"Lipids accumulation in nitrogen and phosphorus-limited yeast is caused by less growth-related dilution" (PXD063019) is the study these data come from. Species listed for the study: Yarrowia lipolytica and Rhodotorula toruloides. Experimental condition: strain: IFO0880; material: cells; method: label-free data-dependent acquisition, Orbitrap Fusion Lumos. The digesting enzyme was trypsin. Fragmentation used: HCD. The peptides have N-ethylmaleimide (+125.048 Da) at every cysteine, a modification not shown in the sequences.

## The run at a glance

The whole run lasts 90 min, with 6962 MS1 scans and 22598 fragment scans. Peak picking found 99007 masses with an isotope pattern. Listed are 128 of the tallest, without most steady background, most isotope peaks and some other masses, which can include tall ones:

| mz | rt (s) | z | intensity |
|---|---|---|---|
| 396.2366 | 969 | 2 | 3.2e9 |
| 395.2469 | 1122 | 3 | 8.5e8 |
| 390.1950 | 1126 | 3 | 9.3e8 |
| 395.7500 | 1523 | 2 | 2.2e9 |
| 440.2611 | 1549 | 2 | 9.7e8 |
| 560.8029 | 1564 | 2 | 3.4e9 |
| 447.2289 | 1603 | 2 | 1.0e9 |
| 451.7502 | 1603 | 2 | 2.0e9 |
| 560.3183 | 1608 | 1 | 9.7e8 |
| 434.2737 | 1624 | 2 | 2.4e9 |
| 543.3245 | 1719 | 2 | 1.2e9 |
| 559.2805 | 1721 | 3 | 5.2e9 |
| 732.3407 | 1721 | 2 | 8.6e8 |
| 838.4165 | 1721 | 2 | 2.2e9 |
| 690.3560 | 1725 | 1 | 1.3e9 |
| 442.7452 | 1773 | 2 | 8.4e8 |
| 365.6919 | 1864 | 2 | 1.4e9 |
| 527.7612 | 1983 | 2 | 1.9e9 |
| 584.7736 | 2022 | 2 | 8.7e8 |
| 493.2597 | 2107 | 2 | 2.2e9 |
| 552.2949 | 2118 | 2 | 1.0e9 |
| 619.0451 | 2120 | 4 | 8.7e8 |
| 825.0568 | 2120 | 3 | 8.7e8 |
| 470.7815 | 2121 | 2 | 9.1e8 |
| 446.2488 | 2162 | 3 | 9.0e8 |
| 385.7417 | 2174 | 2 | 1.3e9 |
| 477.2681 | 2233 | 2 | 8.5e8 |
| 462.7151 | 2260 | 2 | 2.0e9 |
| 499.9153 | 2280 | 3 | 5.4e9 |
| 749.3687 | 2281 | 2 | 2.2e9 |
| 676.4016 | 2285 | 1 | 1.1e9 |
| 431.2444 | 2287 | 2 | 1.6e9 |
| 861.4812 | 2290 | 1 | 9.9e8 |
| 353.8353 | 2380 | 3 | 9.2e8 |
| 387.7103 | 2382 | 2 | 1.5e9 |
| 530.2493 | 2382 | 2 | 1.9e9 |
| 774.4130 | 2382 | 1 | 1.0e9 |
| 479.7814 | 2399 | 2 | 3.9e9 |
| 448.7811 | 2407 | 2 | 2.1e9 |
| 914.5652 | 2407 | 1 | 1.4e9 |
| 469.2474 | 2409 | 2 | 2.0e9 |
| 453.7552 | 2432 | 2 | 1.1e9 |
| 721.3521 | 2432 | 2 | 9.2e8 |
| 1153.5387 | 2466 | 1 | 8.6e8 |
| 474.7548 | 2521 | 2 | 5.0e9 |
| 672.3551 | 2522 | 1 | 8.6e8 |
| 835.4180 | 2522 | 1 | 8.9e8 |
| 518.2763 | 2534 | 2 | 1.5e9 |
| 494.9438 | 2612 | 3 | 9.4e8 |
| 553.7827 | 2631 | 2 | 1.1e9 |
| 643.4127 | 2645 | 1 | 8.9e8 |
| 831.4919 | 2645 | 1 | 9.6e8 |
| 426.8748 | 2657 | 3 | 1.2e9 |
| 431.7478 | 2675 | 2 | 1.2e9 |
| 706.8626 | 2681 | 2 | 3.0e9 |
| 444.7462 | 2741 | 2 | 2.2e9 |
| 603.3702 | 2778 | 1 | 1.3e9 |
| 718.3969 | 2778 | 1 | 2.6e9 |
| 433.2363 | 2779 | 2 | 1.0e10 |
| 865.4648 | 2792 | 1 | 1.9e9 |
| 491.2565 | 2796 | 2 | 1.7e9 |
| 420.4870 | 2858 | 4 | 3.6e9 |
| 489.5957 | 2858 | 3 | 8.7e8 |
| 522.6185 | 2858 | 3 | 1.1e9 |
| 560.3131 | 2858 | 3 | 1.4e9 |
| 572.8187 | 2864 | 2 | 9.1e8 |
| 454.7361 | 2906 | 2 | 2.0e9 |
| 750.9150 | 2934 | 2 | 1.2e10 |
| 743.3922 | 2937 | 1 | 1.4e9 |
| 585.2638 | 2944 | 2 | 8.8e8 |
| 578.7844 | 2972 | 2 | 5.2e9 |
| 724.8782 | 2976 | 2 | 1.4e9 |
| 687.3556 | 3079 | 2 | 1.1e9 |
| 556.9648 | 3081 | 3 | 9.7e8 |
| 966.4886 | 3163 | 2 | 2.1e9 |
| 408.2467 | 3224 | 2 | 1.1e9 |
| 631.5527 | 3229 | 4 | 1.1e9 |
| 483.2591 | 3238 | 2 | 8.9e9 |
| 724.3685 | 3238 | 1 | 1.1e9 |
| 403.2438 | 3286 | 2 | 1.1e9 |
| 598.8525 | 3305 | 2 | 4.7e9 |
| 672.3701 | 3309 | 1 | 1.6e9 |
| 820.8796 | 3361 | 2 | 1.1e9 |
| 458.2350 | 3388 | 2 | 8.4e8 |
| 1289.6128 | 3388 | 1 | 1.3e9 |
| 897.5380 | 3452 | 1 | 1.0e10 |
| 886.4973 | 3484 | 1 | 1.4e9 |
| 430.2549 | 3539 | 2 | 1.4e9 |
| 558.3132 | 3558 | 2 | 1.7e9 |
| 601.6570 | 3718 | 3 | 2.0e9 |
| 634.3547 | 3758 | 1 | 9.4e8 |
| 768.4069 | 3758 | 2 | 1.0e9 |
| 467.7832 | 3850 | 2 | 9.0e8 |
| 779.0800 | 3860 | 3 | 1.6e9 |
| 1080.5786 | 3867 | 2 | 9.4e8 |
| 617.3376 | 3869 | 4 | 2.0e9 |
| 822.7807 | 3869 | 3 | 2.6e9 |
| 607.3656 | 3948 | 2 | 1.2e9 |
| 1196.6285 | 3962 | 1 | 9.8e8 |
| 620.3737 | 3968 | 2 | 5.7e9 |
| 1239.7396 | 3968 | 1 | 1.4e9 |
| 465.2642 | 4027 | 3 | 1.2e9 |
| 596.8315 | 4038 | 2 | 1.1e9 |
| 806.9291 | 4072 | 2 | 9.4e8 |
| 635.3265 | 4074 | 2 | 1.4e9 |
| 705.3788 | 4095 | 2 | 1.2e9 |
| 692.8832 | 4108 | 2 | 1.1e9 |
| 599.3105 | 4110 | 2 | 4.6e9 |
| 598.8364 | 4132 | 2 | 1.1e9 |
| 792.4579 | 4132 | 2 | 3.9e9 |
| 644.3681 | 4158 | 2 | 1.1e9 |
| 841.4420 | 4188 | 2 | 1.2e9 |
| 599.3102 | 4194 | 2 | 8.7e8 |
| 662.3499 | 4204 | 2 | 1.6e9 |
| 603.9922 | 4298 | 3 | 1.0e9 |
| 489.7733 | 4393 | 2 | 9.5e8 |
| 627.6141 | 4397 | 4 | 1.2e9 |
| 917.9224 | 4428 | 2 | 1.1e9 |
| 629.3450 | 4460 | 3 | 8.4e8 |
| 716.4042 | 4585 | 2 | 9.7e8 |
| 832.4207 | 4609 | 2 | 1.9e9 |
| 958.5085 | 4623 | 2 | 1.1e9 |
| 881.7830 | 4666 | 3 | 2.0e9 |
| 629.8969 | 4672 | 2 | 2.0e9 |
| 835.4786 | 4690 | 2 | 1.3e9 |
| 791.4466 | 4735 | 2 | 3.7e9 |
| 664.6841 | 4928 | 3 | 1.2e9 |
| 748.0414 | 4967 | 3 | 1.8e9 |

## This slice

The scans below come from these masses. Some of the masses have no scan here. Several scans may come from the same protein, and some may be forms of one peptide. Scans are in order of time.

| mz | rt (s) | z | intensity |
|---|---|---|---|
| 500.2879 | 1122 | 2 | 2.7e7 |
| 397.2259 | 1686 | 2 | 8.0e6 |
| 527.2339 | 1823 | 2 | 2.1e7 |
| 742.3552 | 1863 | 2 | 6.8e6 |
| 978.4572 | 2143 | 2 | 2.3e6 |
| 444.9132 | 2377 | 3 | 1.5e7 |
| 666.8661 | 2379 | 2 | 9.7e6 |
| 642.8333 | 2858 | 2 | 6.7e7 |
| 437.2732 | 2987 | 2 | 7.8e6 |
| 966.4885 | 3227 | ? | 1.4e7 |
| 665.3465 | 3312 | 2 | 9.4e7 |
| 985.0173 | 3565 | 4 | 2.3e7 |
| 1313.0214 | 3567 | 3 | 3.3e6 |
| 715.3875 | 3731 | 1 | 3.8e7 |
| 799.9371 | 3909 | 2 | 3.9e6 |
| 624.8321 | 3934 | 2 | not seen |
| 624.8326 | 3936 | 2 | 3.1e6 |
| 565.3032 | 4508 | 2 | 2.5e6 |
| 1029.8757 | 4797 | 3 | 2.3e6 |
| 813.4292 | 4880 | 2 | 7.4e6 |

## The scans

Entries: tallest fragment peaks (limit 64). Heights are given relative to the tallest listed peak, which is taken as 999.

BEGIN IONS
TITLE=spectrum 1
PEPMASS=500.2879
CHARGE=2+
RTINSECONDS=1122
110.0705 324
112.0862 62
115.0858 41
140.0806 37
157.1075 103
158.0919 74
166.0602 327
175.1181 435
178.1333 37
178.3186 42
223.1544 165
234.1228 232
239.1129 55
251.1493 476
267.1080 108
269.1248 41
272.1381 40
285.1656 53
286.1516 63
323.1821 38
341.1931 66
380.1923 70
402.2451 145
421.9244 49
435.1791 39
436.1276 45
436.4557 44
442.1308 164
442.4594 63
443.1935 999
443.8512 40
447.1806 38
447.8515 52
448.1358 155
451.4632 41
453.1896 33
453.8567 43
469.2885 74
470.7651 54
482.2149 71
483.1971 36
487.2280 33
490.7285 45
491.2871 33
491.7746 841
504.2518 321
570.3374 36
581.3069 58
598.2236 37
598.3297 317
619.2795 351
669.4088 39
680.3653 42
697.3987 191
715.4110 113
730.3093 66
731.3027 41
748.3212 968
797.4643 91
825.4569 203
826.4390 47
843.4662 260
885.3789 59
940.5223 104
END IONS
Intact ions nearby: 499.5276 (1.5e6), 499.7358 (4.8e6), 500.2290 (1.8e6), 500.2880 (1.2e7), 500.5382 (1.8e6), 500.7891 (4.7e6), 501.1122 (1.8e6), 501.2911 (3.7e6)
Peaks accounted for:
y1 175.12
y3 402.25
y6 715.41
y7 843.47
b2 285.17
b4 469.29
b5 598.33
b6 697.40
b7 825.46
y1-H2O 157.11
y1-NH3 158.09
y2-NH3 286.15
y7-NH3 826.44
b5-NH3 581.31
b6-NH3 680.37
a5 570.34
a7 797.46
p-H2O 2+ 491.29
p-NH3 2+ 491.77
immonium R-NH3 112.09
Sequences that fit:
1) RQALEVQR (prob. 0.99)
Protein: non-specific serine/threonine protein kinase (FGENESH: predicted gene_13.264, A0A0K3CNL3)

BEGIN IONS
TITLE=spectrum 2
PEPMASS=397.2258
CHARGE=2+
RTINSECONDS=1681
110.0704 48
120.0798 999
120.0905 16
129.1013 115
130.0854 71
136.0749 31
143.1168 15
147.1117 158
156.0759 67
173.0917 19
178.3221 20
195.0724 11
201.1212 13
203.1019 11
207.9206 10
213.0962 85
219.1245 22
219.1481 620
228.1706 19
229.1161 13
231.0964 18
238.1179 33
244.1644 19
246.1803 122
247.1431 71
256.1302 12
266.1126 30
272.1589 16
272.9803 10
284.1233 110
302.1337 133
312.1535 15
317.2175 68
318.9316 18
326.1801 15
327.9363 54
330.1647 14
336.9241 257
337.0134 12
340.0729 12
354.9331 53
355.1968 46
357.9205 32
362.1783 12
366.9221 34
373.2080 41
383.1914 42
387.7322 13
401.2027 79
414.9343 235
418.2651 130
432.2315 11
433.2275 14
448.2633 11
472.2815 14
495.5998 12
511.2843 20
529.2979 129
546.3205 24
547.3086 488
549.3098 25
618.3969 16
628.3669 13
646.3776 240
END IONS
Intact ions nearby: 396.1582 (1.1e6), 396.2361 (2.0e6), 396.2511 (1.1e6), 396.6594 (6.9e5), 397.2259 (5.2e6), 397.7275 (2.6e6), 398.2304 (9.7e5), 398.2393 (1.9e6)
Peaks accounted for:
y1 147.11
y2 246.18
y3 317.22
y4 418.27
y5 547.31
y6 646.38
b2 247.14
y1-H2O 129.10
y1-NH3 130.09
y2-H2O 228.17
y4-NH3 2+ 201.12
y5-H2O 529.30
y6-H2O 628.37
a2 219.15
int(TA) 173.09
int(ET-CO) 203.10
int(VE) 229.12
int(ET) 231.10
int(TAV) 272.16
int(ETA-H2O) 284.12
int(ETA) 302.13
int(VET-H2O) 312.15
int(VET) 330.16
int(VETA) 401.20
immonium F 120.08
Sequences that fit:
1) FVETAVK (prob. 0.98)
Protein: chitinase (FGENESH: predicted gene_3.292, A0A0K3CBQ9)

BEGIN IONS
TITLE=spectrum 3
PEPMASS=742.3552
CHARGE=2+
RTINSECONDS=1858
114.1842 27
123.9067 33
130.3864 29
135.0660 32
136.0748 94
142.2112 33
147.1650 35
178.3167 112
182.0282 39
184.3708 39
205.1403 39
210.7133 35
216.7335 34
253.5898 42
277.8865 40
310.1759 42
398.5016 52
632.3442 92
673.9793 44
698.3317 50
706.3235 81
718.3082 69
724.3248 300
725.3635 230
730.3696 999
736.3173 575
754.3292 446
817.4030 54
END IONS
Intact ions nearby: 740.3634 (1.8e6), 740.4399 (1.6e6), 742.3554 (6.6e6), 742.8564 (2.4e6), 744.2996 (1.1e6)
Peaks accounted for: no ion series assigned
Sequences that fit: unidentified

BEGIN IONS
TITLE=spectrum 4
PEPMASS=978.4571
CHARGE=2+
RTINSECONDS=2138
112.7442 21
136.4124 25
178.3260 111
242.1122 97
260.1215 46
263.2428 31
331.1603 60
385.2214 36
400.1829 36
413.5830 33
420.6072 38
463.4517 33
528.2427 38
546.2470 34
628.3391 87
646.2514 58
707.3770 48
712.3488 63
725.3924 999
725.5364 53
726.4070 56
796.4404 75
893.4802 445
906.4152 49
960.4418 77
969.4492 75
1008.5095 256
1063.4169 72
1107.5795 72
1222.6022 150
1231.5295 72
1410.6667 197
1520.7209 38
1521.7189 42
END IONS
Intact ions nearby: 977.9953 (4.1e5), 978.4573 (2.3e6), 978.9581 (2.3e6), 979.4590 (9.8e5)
Peaks accounted for:
y5 628.34
y6 725.39
y8 893.48
y9 1008.51
y10 1107.58
y11 1222.60
y13 1410.67
b3 260.12
b4 331.16
b6 546.25
b13 1231.53
y3-H2O 385.22
y14-H2O 1520.72
b3-H2O 242.11
b5-H2O 400.18
b6-H2O 528.24
p-H2O 2+ 969.45
y14-H2O isotope 1521.72
Sequences that fit:
1) STAASQGMDVDPAPPQQQK (prob. 0.99)
Protein: BY PROTMAP: gi|472587423|gb|EMS24922.1| protein bcp1 [Rhodosporidium toruloides NP11] gi|647401355|emb|CDR47529.1| RHTO0S14e04918g1_1 [Rhodosporidium toruloides] (FGENESH: predicted gene_2.700, A0A0K3CAV2)

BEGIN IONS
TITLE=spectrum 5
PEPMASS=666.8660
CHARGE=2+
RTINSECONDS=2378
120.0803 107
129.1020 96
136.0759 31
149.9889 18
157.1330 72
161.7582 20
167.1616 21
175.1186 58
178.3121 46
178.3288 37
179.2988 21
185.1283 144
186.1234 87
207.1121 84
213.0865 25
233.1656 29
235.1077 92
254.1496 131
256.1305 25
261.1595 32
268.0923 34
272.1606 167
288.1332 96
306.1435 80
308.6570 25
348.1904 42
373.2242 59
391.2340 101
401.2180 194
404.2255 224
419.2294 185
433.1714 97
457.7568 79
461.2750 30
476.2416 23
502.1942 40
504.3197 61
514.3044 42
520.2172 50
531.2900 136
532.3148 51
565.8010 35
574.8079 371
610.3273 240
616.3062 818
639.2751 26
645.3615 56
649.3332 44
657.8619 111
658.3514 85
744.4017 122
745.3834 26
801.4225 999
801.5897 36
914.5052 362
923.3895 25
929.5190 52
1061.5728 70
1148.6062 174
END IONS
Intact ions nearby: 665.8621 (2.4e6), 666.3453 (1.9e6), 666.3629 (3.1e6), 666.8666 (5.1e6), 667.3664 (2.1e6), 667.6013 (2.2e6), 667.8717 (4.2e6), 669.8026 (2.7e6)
Peaks accounted for:
y1 175.12
y4 404.23
y6 616.31
y6 2+ 308.66
y7 744.40
y8 801.42
y8 2+ 401.22
y9 914.51
y9 2+ 457.76
y10 1061.57
y10 2+ 531.29
y11 1148.61
y11 2+ 574.81
y12 2+ 610.33
b2 185.13
b3 272.16
b4 419.23
b5 532.31
b9 929.52
y11-H2O 2+ 565.80
b3-H2O 254.15
b5-H2O 514.30
a2 157.13
a4 391.23
a5 504.32
p-H2O 2+ 657.86
p-NH3 2+ 658.35
int(GK) 186.12
int(SF-CO) 207.11
int(PD) 213.09
int(FI-CO) 233.17
int(SF) 235.11
int(FI) 261.16
int(ASF-H2O) 288.13
int(ASF) 306.14
int(SFI) 348.19
immonium F 120.08
Sequences that fit:
1) IASFIGKPDATGR (prob. 0.99)
Protein: Microtubule associated protein (AAT19DRAFT_15659, A0A2T0A7T6)

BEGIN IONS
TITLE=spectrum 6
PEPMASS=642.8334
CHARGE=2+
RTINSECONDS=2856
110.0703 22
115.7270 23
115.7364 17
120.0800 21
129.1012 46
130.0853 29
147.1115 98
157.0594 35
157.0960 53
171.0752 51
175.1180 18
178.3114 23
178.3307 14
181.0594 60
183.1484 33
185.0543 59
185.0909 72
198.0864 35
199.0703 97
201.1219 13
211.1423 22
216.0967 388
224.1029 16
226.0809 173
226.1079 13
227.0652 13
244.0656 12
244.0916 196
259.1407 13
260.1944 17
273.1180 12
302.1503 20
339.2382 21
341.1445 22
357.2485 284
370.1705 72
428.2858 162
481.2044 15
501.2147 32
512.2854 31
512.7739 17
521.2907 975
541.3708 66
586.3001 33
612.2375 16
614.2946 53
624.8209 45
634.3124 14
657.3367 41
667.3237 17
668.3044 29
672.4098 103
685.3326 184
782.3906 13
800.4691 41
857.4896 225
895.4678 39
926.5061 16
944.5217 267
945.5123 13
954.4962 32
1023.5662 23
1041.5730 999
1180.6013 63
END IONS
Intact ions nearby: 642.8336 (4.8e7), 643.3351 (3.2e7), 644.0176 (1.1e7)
Peaks accounted for:
y1 147.11
y2 260.19
y3 357.25
y4 428.29
y5 541.37
y6 672.41
y7 800.47
y8 857.49
y9 944.52
y10 1041.57
y10 2+ 521.29
b2 244.09
b3 341.14
y1-H2O 129.10
y1-NH3 130.09
y3-H2O 339.24
y9-H2O 926.51
y10-H2O 1023.57
y10-H2O 2+ 512.29
y10-NH3 2+ 512.77
b2-H2O 226.08
b2-NH3 227.07
a2 216.10
int(PS-CO) 157.10
int(PI-CO) 183.15
int(PS) 185.09
int(PI) 211.14
int(SGQ) 273.12
int(PSGQ) 370.17
int(PSGQM) 501.21
int(PSGQML) 614.29
Sequences that fit:
1) NEPSGQMLAPIK (prob. 0.99)
Protein: non-specific serine/threonine protein kinase (FGENESH: predicted gene_13.264, A0A0K3CNL3)

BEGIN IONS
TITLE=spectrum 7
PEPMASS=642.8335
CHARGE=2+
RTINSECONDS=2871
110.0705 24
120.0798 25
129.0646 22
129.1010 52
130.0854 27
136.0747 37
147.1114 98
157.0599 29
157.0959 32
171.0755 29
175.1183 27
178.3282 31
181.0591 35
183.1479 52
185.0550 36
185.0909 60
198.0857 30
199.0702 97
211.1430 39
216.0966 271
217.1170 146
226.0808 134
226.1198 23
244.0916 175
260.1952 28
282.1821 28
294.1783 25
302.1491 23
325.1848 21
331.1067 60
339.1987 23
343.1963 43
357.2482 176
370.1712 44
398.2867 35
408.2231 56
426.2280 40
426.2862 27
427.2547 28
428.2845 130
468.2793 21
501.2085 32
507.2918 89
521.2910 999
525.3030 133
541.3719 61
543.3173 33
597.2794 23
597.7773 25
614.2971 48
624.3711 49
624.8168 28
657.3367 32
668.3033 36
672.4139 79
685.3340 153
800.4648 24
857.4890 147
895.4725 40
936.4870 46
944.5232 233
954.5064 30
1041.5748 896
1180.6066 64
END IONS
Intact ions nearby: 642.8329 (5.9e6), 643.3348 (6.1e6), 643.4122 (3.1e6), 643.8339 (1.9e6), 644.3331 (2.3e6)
The same precursor as scan 6 and at about the same time. Shared peaks include scan 6's y4, y5, y6, y7, y8, y9, y10 and y10 2+.
Peaks accounted for:
y1 147.11
y2 260.20
y3 357.25
y4 428.28
y5 541.37
y6 672.41
y7 800.46
y8 857.49
y9 944.52
y10 1041.57
y10 2+ 521.29
b2 244.09
y1-H2O 129.10
y1-NH3 130.09
b2-H2O 226.08
a2 216.10
int(PS-CO) 157.10
int(PI-CO) 183.15
int(PS) 185.09
int(PI) 211.14
int(LAP) 282.18
int(PSGQ) 370.17
int(PSGQM) 501.21
int(PSGQML) 614.30
Sequences that fit:
1) NEPSGQMLAPIK (prob. 0.99)
Protein: non-specific serine/threonine protein kinase (FGENESH: predicted gene_13.264, A0A0K3CNL3)

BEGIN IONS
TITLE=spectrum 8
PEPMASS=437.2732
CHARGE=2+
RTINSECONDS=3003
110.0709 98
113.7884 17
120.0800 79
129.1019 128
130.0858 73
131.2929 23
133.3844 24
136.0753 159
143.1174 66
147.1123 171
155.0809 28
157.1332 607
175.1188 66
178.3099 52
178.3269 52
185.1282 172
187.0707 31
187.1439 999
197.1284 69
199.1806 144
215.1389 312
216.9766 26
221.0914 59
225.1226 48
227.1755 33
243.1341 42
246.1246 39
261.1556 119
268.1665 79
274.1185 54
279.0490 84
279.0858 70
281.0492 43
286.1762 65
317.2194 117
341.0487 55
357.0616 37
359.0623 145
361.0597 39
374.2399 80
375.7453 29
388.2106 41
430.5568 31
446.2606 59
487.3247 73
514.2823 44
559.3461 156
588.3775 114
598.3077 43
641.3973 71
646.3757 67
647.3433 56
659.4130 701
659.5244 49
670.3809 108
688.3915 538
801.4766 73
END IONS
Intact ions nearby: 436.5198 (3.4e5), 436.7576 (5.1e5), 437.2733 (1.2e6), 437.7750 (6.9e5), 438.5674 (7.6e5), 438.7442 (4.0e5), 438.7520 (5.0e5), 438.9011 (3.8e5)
Peaks accounted for:
y1 147.11
y2 261.16
y3 374.24
y4 487.32
y5 588.38
y6 659.41
b2 215.14
b3 286.18
y1-H2O 129.10
y1-NH3 130.09
y6-H2O 641.40
b2-H2O 197.13
b3-H2O 268.17
a2 187.14
int(LA-CO) 157.13
int(LA) 185.13
int(LL-CO) 199.18
int(LL) 227.18
Sequences that fit:
1) TLATLLNK (prob. 0.95)
Protein: Uncharacterized protein (FGENESH: predicted gene_5.299, A0A0K3CDB8)

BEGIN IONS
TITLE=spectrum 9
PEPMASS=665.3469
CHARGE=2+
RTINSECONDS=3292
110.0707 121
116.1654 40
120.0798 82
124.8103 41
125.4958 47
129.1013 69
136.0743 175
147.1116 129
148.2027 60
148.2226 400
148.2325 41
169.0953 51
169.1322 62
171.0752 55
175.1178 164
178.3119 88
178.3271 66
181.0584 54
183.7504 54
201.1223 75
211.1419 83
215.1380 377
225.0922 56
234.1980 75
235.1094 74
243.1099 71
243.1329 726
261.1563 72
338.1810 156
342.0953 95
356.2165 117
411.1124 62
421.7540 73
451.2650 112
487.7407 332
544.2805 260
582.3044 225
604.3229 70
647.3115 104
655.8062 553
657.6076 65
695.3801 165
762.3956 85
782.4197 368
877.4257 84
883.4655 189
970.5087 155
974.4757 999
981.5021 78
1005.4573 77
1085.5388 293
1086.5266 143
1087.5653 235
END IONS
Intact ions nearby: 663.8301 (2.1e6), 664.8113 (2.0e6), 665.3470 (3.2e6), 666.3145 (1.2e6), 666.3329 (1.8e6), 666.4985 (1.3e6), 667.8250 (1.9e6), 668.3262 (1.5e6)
Peaks accounted for:
y1 147.11
y2 261.16
y5 604.32
y7 762.40
y8 877.43
y9 974.48
y9 2+ 487.74
y10 1087.57
y10 2+ 544.28
b2 243.13
b3 356.22
y1-H2O 129.10
a2 215.14
int(LP) 211.14
Sequences that fit:
1) IELPDGTTLENK (prob. 0.99)
Protein: UTP--glucose-1-phosphate uridylyltransferase (FGENESH: predicted gene_17.195, A0A0K3CVX1)

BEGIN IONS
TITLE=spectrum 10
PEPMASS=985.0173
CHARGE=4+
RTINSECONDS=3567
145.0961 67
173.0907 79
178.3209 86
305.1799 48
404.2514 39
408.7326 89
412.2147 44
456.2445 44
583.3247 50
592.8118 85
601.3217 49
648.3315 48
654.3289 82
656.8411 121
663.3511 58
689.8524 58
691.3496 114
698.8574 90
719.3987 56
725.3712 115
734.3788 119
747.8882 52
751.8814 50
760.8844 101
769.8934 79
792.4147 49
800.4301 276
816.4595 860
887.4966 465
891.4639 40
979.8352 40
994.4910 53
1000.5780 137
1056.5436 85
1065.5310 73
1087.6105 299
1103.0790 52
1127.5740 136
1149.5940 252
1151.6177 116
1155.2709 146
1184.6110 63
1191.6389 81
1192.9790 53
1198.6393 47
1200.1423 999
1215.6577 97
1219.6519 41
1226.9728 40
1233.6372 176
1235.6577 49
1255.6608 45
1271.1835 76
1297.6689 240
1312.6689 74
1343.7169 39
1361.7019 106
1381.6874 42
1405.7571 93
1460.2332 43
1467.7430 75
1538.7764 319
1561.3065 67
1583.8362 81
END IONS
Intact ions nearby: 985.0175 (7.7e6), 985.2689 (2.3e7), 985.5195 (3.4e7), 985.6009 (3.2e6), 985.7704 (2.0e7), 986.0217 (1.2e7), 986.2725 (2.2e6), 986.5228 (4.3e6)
Peaks accounted for:
y3 305.18
y4 404.25
y7 719.40
y8 816.46
y8 2+ 408.73
y9 887.50
y10 1000.58
y11 1087.61
y12 1215.66
y13 1343.72
y21 2+ 1103.08
y22 2+ 1151.62
y23 2+ 1200.14
y23 3+ 800.43
y24 2+ 1235.66
y25 2+ 1271.18
y28 2+ 1405.76
y35 3+ 1155.27
y36 3+ 1192.98
y38 3+ 1255.66
b2 173.09
b7 648.33
b11 1056.54
b12 1127.57
b14 2+ 663.35
b15 2+ 698.86
b16 1467.74
b16 2+ 734.38
b17 1538.78
b17 2+ 769.89
b24 2+ 1149.59
b26 2+ 1233.64
b27 2+ 1297.67
b28 2+ 1361.70
b30 3+ 979.84
b32 2+ 1561.31
y12-NH3 1198.64
y23-NH3 2+ 1191.64
b5-H2O 456.24
b14-H2O 2+ 654.33
b15-H2O 2+ 689.85
b16-H2O 2+ 725.37
b17-H2O 2+ 760.88
b30-H2O 2+ 1460.23
a2 145.10
int(PPAFVA) 583.32
Sequences that fit:
1) TASTLSSSIAHAPTAAAPPPRPSQPAQQQSIAPPAFVASK (prob. 0.99)
Protein: non-specific serine/threonine protein kinase (FGENESH: predicted gene_13.264, A0A0K3CNL3)

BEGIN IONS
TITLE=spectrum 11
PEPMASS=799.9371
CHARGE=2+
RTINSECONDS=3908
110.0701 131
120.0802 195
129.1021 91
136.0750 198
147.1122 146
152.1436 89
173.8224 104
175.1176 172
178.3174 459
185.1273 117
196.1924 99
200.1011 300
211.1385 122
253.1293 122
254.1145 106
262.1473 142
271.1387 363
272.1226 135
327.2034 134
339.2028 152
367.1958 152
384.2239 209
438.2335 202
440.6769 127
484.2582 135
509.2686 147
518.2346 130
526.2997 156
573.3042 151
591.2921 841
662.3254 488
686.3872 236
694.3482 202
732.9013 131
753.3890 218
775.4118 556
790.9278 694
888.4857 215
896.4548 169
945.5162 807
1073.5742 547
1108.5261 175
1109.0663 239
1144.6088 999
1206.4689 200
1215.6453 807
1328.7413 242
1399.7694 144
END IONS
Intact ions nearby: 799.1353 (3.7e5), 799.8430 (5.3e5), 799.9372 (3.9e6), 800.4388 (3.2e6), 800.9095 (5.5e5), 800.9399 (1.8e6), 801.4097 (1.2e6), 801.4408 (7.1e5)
Peaks accounted for:
y1 175.12
y5 591.29
y6 662.33
y7 775.41
y8 888.49
y9 945.52
y10 1073.57
y11 1144.61
y12 1215.65
y13 1328.74
y14 1399.77
b2 200.10
b3 271.14
b4 384.22
b6 526.30
b3-H2O 253.13
b3-NH3 254.11
b4-NH3 367.20
b5-NH3 438.23
b6-NH3 509.27
b8-NH3 694.35
p-H2O 2+ 790.93
int(AL) 185.13
int(AALA) 327.20
Sequences that fit:
1) QAALAAQGLLAPSMTR (prob. 0.99)
Protein: non-specific serine/threonine protein kinase (FGENESH: predicted gene_13.264, A0A0K3CNL3)

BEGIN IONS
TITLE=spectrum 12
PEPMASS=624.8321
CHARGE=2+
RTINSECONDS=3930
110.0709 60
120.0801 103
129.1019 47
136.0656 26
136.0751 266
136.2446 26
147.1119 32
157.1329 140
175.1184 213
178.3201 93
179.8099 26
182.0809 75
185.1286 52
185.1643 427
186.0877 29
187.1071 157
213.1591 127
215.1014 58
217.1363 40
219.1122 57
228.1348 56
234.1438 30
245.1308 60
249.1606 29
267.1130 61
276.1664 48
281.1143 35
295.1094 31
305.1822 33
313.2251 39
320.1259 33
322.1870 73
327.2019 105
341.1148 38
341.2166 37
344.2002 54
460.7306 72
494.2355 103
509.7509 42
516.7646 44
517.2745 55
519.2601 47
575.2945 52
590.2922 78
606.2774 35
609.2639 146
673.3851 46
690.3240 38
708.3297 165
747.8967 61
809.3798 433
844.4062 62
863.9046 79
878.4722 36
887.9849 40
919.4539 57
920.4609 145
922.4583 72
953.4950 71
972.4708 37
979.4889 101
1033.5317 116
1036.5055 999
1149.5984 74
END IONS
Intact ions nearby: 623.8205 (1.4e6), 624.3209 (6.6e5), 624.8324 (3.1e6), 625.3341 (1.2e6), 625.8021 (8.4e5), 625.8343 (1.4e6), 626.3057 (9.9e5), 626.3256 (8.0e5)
Peaks accounted for:
y1 175.12
y4 494.24
y5 609.26
y6 708.33
y7 809.38
y8 922.46
y9 979.49
y10 1036.51
y11 1149.60
y11 2+ 575.29
b2 213.16
b4 327.20
y6-H2O 690.32
y10-H2O 2+ 509.75
a2 185.16
int(VD-CO) 187.11
int(VD) 215.10
int(LGG) 228.13
int(DFG) 320.13
int(LGGL) 341.22
immonium F 120.08
Sequences that fit:
1) VLGGLTVDFGDR (prob. 0.99)
Protein: ATP synthase subunit 5, mitochondrial (RHTO0S_06e10308g, A0A061AY40)

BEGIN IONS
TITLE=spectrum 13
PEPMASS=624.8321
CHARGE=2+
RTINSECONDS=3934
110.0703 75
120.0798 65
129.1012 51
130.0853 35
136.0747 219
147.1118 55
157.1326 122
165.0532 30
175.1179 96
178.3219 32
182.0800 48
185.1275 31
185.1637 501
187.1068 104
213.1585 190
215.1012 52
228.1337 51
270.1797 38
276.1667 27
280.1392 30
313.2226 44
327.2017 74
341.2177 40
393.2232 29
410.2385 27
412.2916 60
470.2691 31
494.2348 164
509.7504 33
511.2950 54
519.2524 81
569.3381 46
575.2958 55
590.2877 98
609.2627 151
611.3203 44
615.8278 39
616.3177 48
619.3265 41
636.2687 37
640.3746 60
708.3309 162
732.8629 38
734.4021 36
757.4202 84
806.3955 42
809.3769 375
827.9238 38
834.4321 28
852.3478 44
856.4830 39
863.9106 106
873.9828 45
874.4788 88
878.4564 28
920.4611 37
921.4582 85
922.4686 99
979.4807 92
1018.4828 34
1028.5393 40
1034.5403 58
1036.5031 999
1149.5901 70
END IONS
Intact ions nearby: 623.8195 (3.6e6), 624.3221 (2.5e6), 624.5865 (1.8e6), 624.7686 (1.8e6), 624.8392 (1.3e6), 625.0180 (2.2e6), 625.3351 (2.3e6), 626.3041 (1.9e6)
Same precursor as scan 12 and at about the same time. Shared peaks include scan 12's y5, y6, y7, y8, y9, y10, y11 and y11 2+.
Peaks accounted for:
y1 175.12
y4 494.23
y5 609.26
y6 708.33
y7 809.38
y8 922.47
y9 979.48
y10 1036.50
y11 1149.59
y11 2+ 575.30
b2 213.16
b3 270.18
b4 327.20
y10-H2O 1018.48
y10-H2O 2+ 509.75
a2 185.16
p-H2O 2+ 615.83
p-NH3 2+ 616.32
int(VD-CO) 187.11
int(VD) 215.10
int(LGG) 228.13
int(LGGL) 341.22
immonium F 120.08
Sequences that fit:
1) VLGGLTVDFGDR (prob. 0.99)
Protein: ATP synthase subunit 5, mitochondrial (RHTO0S_06e10308g, A0A061AY40)

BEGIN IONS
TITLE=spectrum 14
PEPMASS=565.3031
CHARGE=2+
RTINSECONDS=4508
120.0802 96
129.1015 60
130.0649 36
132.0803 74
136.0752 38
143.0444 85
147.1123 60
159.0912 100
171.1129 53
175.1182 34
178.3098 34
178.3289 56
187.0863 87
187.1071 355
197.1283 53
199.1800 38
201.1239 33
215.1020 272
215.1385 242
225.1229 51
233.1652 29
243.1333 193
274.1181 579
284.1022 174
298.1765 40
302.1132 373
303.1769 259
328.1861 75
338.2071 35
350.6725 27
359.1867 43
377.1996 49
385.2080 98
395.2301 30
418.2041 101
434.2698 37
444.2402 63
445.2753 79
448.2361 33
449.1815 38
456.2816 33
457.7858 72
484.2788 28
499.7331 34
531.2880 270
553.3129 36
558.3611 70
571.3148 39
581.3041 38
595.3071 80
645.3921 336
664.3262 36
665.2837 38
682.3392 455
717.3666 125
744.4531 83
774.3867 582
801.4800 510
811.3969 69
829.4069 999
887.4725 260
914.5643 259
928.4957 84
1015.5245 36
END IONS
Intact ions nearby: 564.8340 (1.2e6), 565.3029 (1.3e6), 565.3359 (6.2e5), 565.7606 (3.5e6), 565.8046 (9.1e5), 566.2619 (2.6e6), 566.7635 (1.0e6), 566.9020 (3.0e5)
Peaks accounted for:
y1 175.12
y2 303.18
y3 418.20
y4 531.29
y5 717.37
y5 2+ 359.19
y6 774.39
y7 887.47
y7 2+ 444.24
b2 243.13
y5-NH3 2+ 350.67
b2-H2O 225.12
b3-H2O 338.21
b4-H2O 395.23
b5-H2O 581.30
a2 215.14
immonium W 159.09
Sequences that fit:
1) ELLGWLDQR (prob. 0.99)
Protein: Microtubule associated protein (AAT19DRAFT_15659, A0A2T0A7T6)
Apparently also in the isolation window: DWFSFATEK (2+), giving y1 147.11, b2 302.11, y3 377.20, y4 448.24, b3 449.18, y5 595.31, y6 682.34, y7 829.41

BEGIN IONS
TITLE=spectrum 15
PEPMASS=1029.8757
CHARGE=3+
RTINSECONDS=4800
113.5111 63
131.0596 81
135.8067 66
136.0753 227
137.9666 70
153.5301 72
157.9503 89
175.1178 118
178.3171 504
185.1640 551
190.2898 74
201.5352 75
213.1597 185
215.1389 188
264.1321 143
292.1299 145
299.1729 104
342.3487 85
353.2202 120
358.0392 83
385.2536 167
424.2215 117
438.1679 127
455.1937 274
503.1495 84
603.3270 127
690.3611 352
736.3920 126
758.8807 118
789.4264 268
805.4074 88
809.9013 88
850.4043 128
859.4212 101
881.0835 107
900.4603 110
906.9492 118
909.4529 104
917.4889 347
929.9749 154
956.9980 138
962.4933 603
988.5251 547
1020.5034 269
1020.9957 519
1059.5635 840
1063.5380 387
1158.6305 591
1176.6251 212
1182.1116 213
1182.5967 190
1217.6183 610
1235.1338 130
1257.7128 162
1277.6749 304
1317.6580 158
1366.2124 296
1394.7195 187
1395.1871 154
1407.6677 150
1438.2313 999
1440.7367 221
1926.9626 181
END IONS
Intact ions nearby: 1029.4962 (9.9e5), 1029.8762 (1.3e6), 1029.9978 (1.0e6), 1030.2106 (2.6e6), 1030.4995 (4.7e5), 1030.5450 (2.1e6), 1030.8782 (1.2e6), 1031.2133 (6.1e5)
Peaks accounted for:
y1 175.12
y3 385.25
y5 603.33
y6 690.36
y7 789.43
y8 917.49
y9 988.53
y10 1059.56
y11 1158.63
y12 1257.71
y22 2+ 1182.11
y23 2+ 1217.62
y26 2+ 1366.21
y27 2+ 1394.72
y28 2+ 1438.23
b2 213.16
y8-NH3 900.46
b18-H2O 2+ 906.95
b19-NH3 2+ 957.00
b26-H2O 2+ 1277.67
a2 185.16
int(AQV) 299.17
Sequences that fit:
1) LVSGPSLAAEVHPLDENTVVAAQVSSMPLR (prob. 0.99)
Protein: chitin synthase (FGENESH: predicted gene_1.126, A0A0K3C723)

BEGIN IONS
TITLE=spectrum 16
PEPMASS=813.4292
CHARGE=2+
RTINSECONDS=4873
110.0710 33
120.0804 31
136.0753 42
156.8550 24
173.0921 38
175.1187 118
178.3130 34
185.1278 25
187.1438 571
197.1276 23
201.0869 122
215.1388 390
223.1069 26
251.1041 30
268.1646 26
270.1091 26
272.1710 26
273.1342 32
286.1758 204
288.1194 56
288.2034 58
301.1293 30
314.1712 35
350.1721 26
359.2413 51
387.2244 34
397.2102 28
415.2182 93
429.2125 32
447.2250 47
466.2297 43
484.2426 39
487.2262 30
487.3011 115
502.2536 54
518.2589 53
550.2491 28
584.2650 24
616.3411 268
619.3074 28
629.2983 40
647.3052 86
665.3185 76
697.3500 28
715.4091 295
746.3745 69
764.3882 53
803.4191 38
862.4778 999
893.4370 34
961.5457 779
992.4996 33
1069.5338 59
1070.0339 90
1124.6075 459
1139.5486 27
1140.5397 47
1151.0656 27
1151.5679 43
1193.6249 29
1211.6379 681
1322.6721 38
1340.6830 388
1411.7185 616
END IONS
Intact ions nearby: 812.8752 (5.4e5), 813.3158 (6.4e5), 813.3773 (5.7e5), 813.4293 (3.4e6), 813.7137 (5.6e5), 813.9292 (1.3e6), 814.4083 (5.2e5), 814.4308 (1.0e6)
Peaks accounted for:
y1 175.12
y2 288.20
y3 359.24
y4 487.30
y5 616.34
y6 715.41
y7 862.48
y8 961.55
y9 1124.61
y10 1211.64
y11 1340.68
y12 1411.72
b2 215.14
b3 286.18
b4 415.22
b5 502.25
b6 665.32
b7 764.39
y10-H2O 1193.62
y11-H2O 1322.67
b2-H2O 197.13
b3-H2O 268.16
b4-H2O 397.21
b5-H2O 484.24
b6-H2O 647.31
b7-H2O 746.37
b8-H2O 893.44
b9-H2O 992.50
a2 187.14
a4 387.22
int(AE-CO) 173.09
int(LA) 185.13
int(AE) 201.09
int(SY-CO) 223.11
int(SY) 251.10
int(AES-H2O) 270.11
int(AES) 288.12
int(LAE) 314.17
int(SYV) 350.17
immonium F 120.08
immonium Y 136.08
Sequences that fit:
1) TLAESYVFVEQALR (prob. 0.99)
Protein: Microtubule associated protein (AAT19DRAFT_15659, A0A2T0A7T6)

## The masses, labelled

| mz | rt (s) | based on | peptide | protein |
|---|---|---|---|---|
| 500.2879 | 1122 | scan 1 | RQALEVQR | non-specific serine/threonine protein kinase (A0A0K3CNL3) |
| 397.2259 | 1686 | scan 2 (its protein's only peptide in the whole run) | FVETAVK | chitinase (A0A0K3CBQ9) (rests on one peptide) |
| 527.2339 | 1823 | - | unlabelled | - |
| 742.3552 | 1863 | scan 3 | unlabelled | - |
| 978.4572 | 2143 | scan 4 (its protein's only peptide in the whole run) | STAASQGMDVDPAPPQQQK | BY PROTMAP: gi|472587423|gb|EMS24922.1| protein bcp1 [Rhodosporidium toruloides NP11] gi|647401355|emb|CDR47529.1| RHTO0S14e04918g1_1 [Rhodosporidium toruloides] (A0A0K3CAV2) (rests on one peptide) |
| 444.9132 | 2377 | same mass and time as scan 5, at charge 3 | IASFIGKPDATGR | Microtubule associated protein (A0A2T0A7T6) |
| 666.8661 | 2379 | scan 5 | IASFIGKPDATGR | Microtubule associated protein (A0A2T0A7T6) |
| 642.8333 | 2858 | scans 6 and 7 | NEPSGQMLAPIK | non-specific serine/threonine protein kinase (A0A0K3CNL3) |
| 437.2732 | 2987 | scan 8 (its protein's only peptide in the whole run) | TLATLLNK | Uncharacterized protein (A0A0K3CDB8) (rests on one peptide) |
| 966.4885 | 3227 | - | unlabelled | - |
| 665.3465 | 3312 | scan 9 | IELPDGTTLENK | UTP--glucose-1-phosphate uridylyltransferase (A0A0K3CVX1) |
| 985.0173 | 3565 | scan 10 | TASTLSSSIAHAPTAAAPPPRPSQPAQQQSIAPPAFVASK | non-specific serine/threonine protein kinase (A0A0K3CNL3) |
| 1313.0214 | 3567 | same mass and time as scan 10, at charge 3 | TASTLSSSIAHAPTAAAPPPRPSQPAQQQSIAPPAFVASK | non-specific serine/threonine protein kinase (A0A0K3CNL3) |
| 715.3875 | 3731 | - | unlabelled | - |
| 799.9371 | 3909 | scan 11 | QAALAAQGLLAPSMTR | non-specific serine/threonine protein kinase (A0A0K3CNL3) |
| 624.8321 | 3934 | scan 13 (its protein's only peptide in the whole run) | VLGGLTVDFGDR | ATP synthase subunit 5, mitochondrial (A0A061AY40) (rests on one peptide) |
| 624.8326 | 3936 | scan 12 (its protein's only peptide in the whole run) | VLGGLTVDFGDR | ATP synthase subunit 5, mitochondrial (A0A061AY40) (rests on one peptide) |
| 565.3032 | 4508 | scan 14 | ELLGWLDQR | Microtubule associated protein (A0A2T0A7T6) |
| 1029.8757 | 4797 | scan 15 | LVSGPSLAAEVHPLDENTVVAAQVSSMPLR | chitin synthase (A0A0K3C723) |
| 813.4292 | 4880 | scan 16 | TLAESYVFVEQALR | Microtubule associated protein (A0A2T0A7T6) |

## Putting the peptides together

- Scans 1, 6, 7, 10 and 11: 4 peptides of non-specific serine/threonine protein kinase (FGENESH: predicted gene_13.264, A0A0K3CNL3). These scans cover residues 534-541, 550-565, 1184-1195 and 1264-1303 of its 1521 residues.
- Scans 5, 14 and 16: 3 peptides of Microtubule associated protein (AAT19DRAFT_15659, A0A2T0A7T6). These scans cover residues 1180-1193, 1453-1461 and 1885-1897 of its 2527 residues.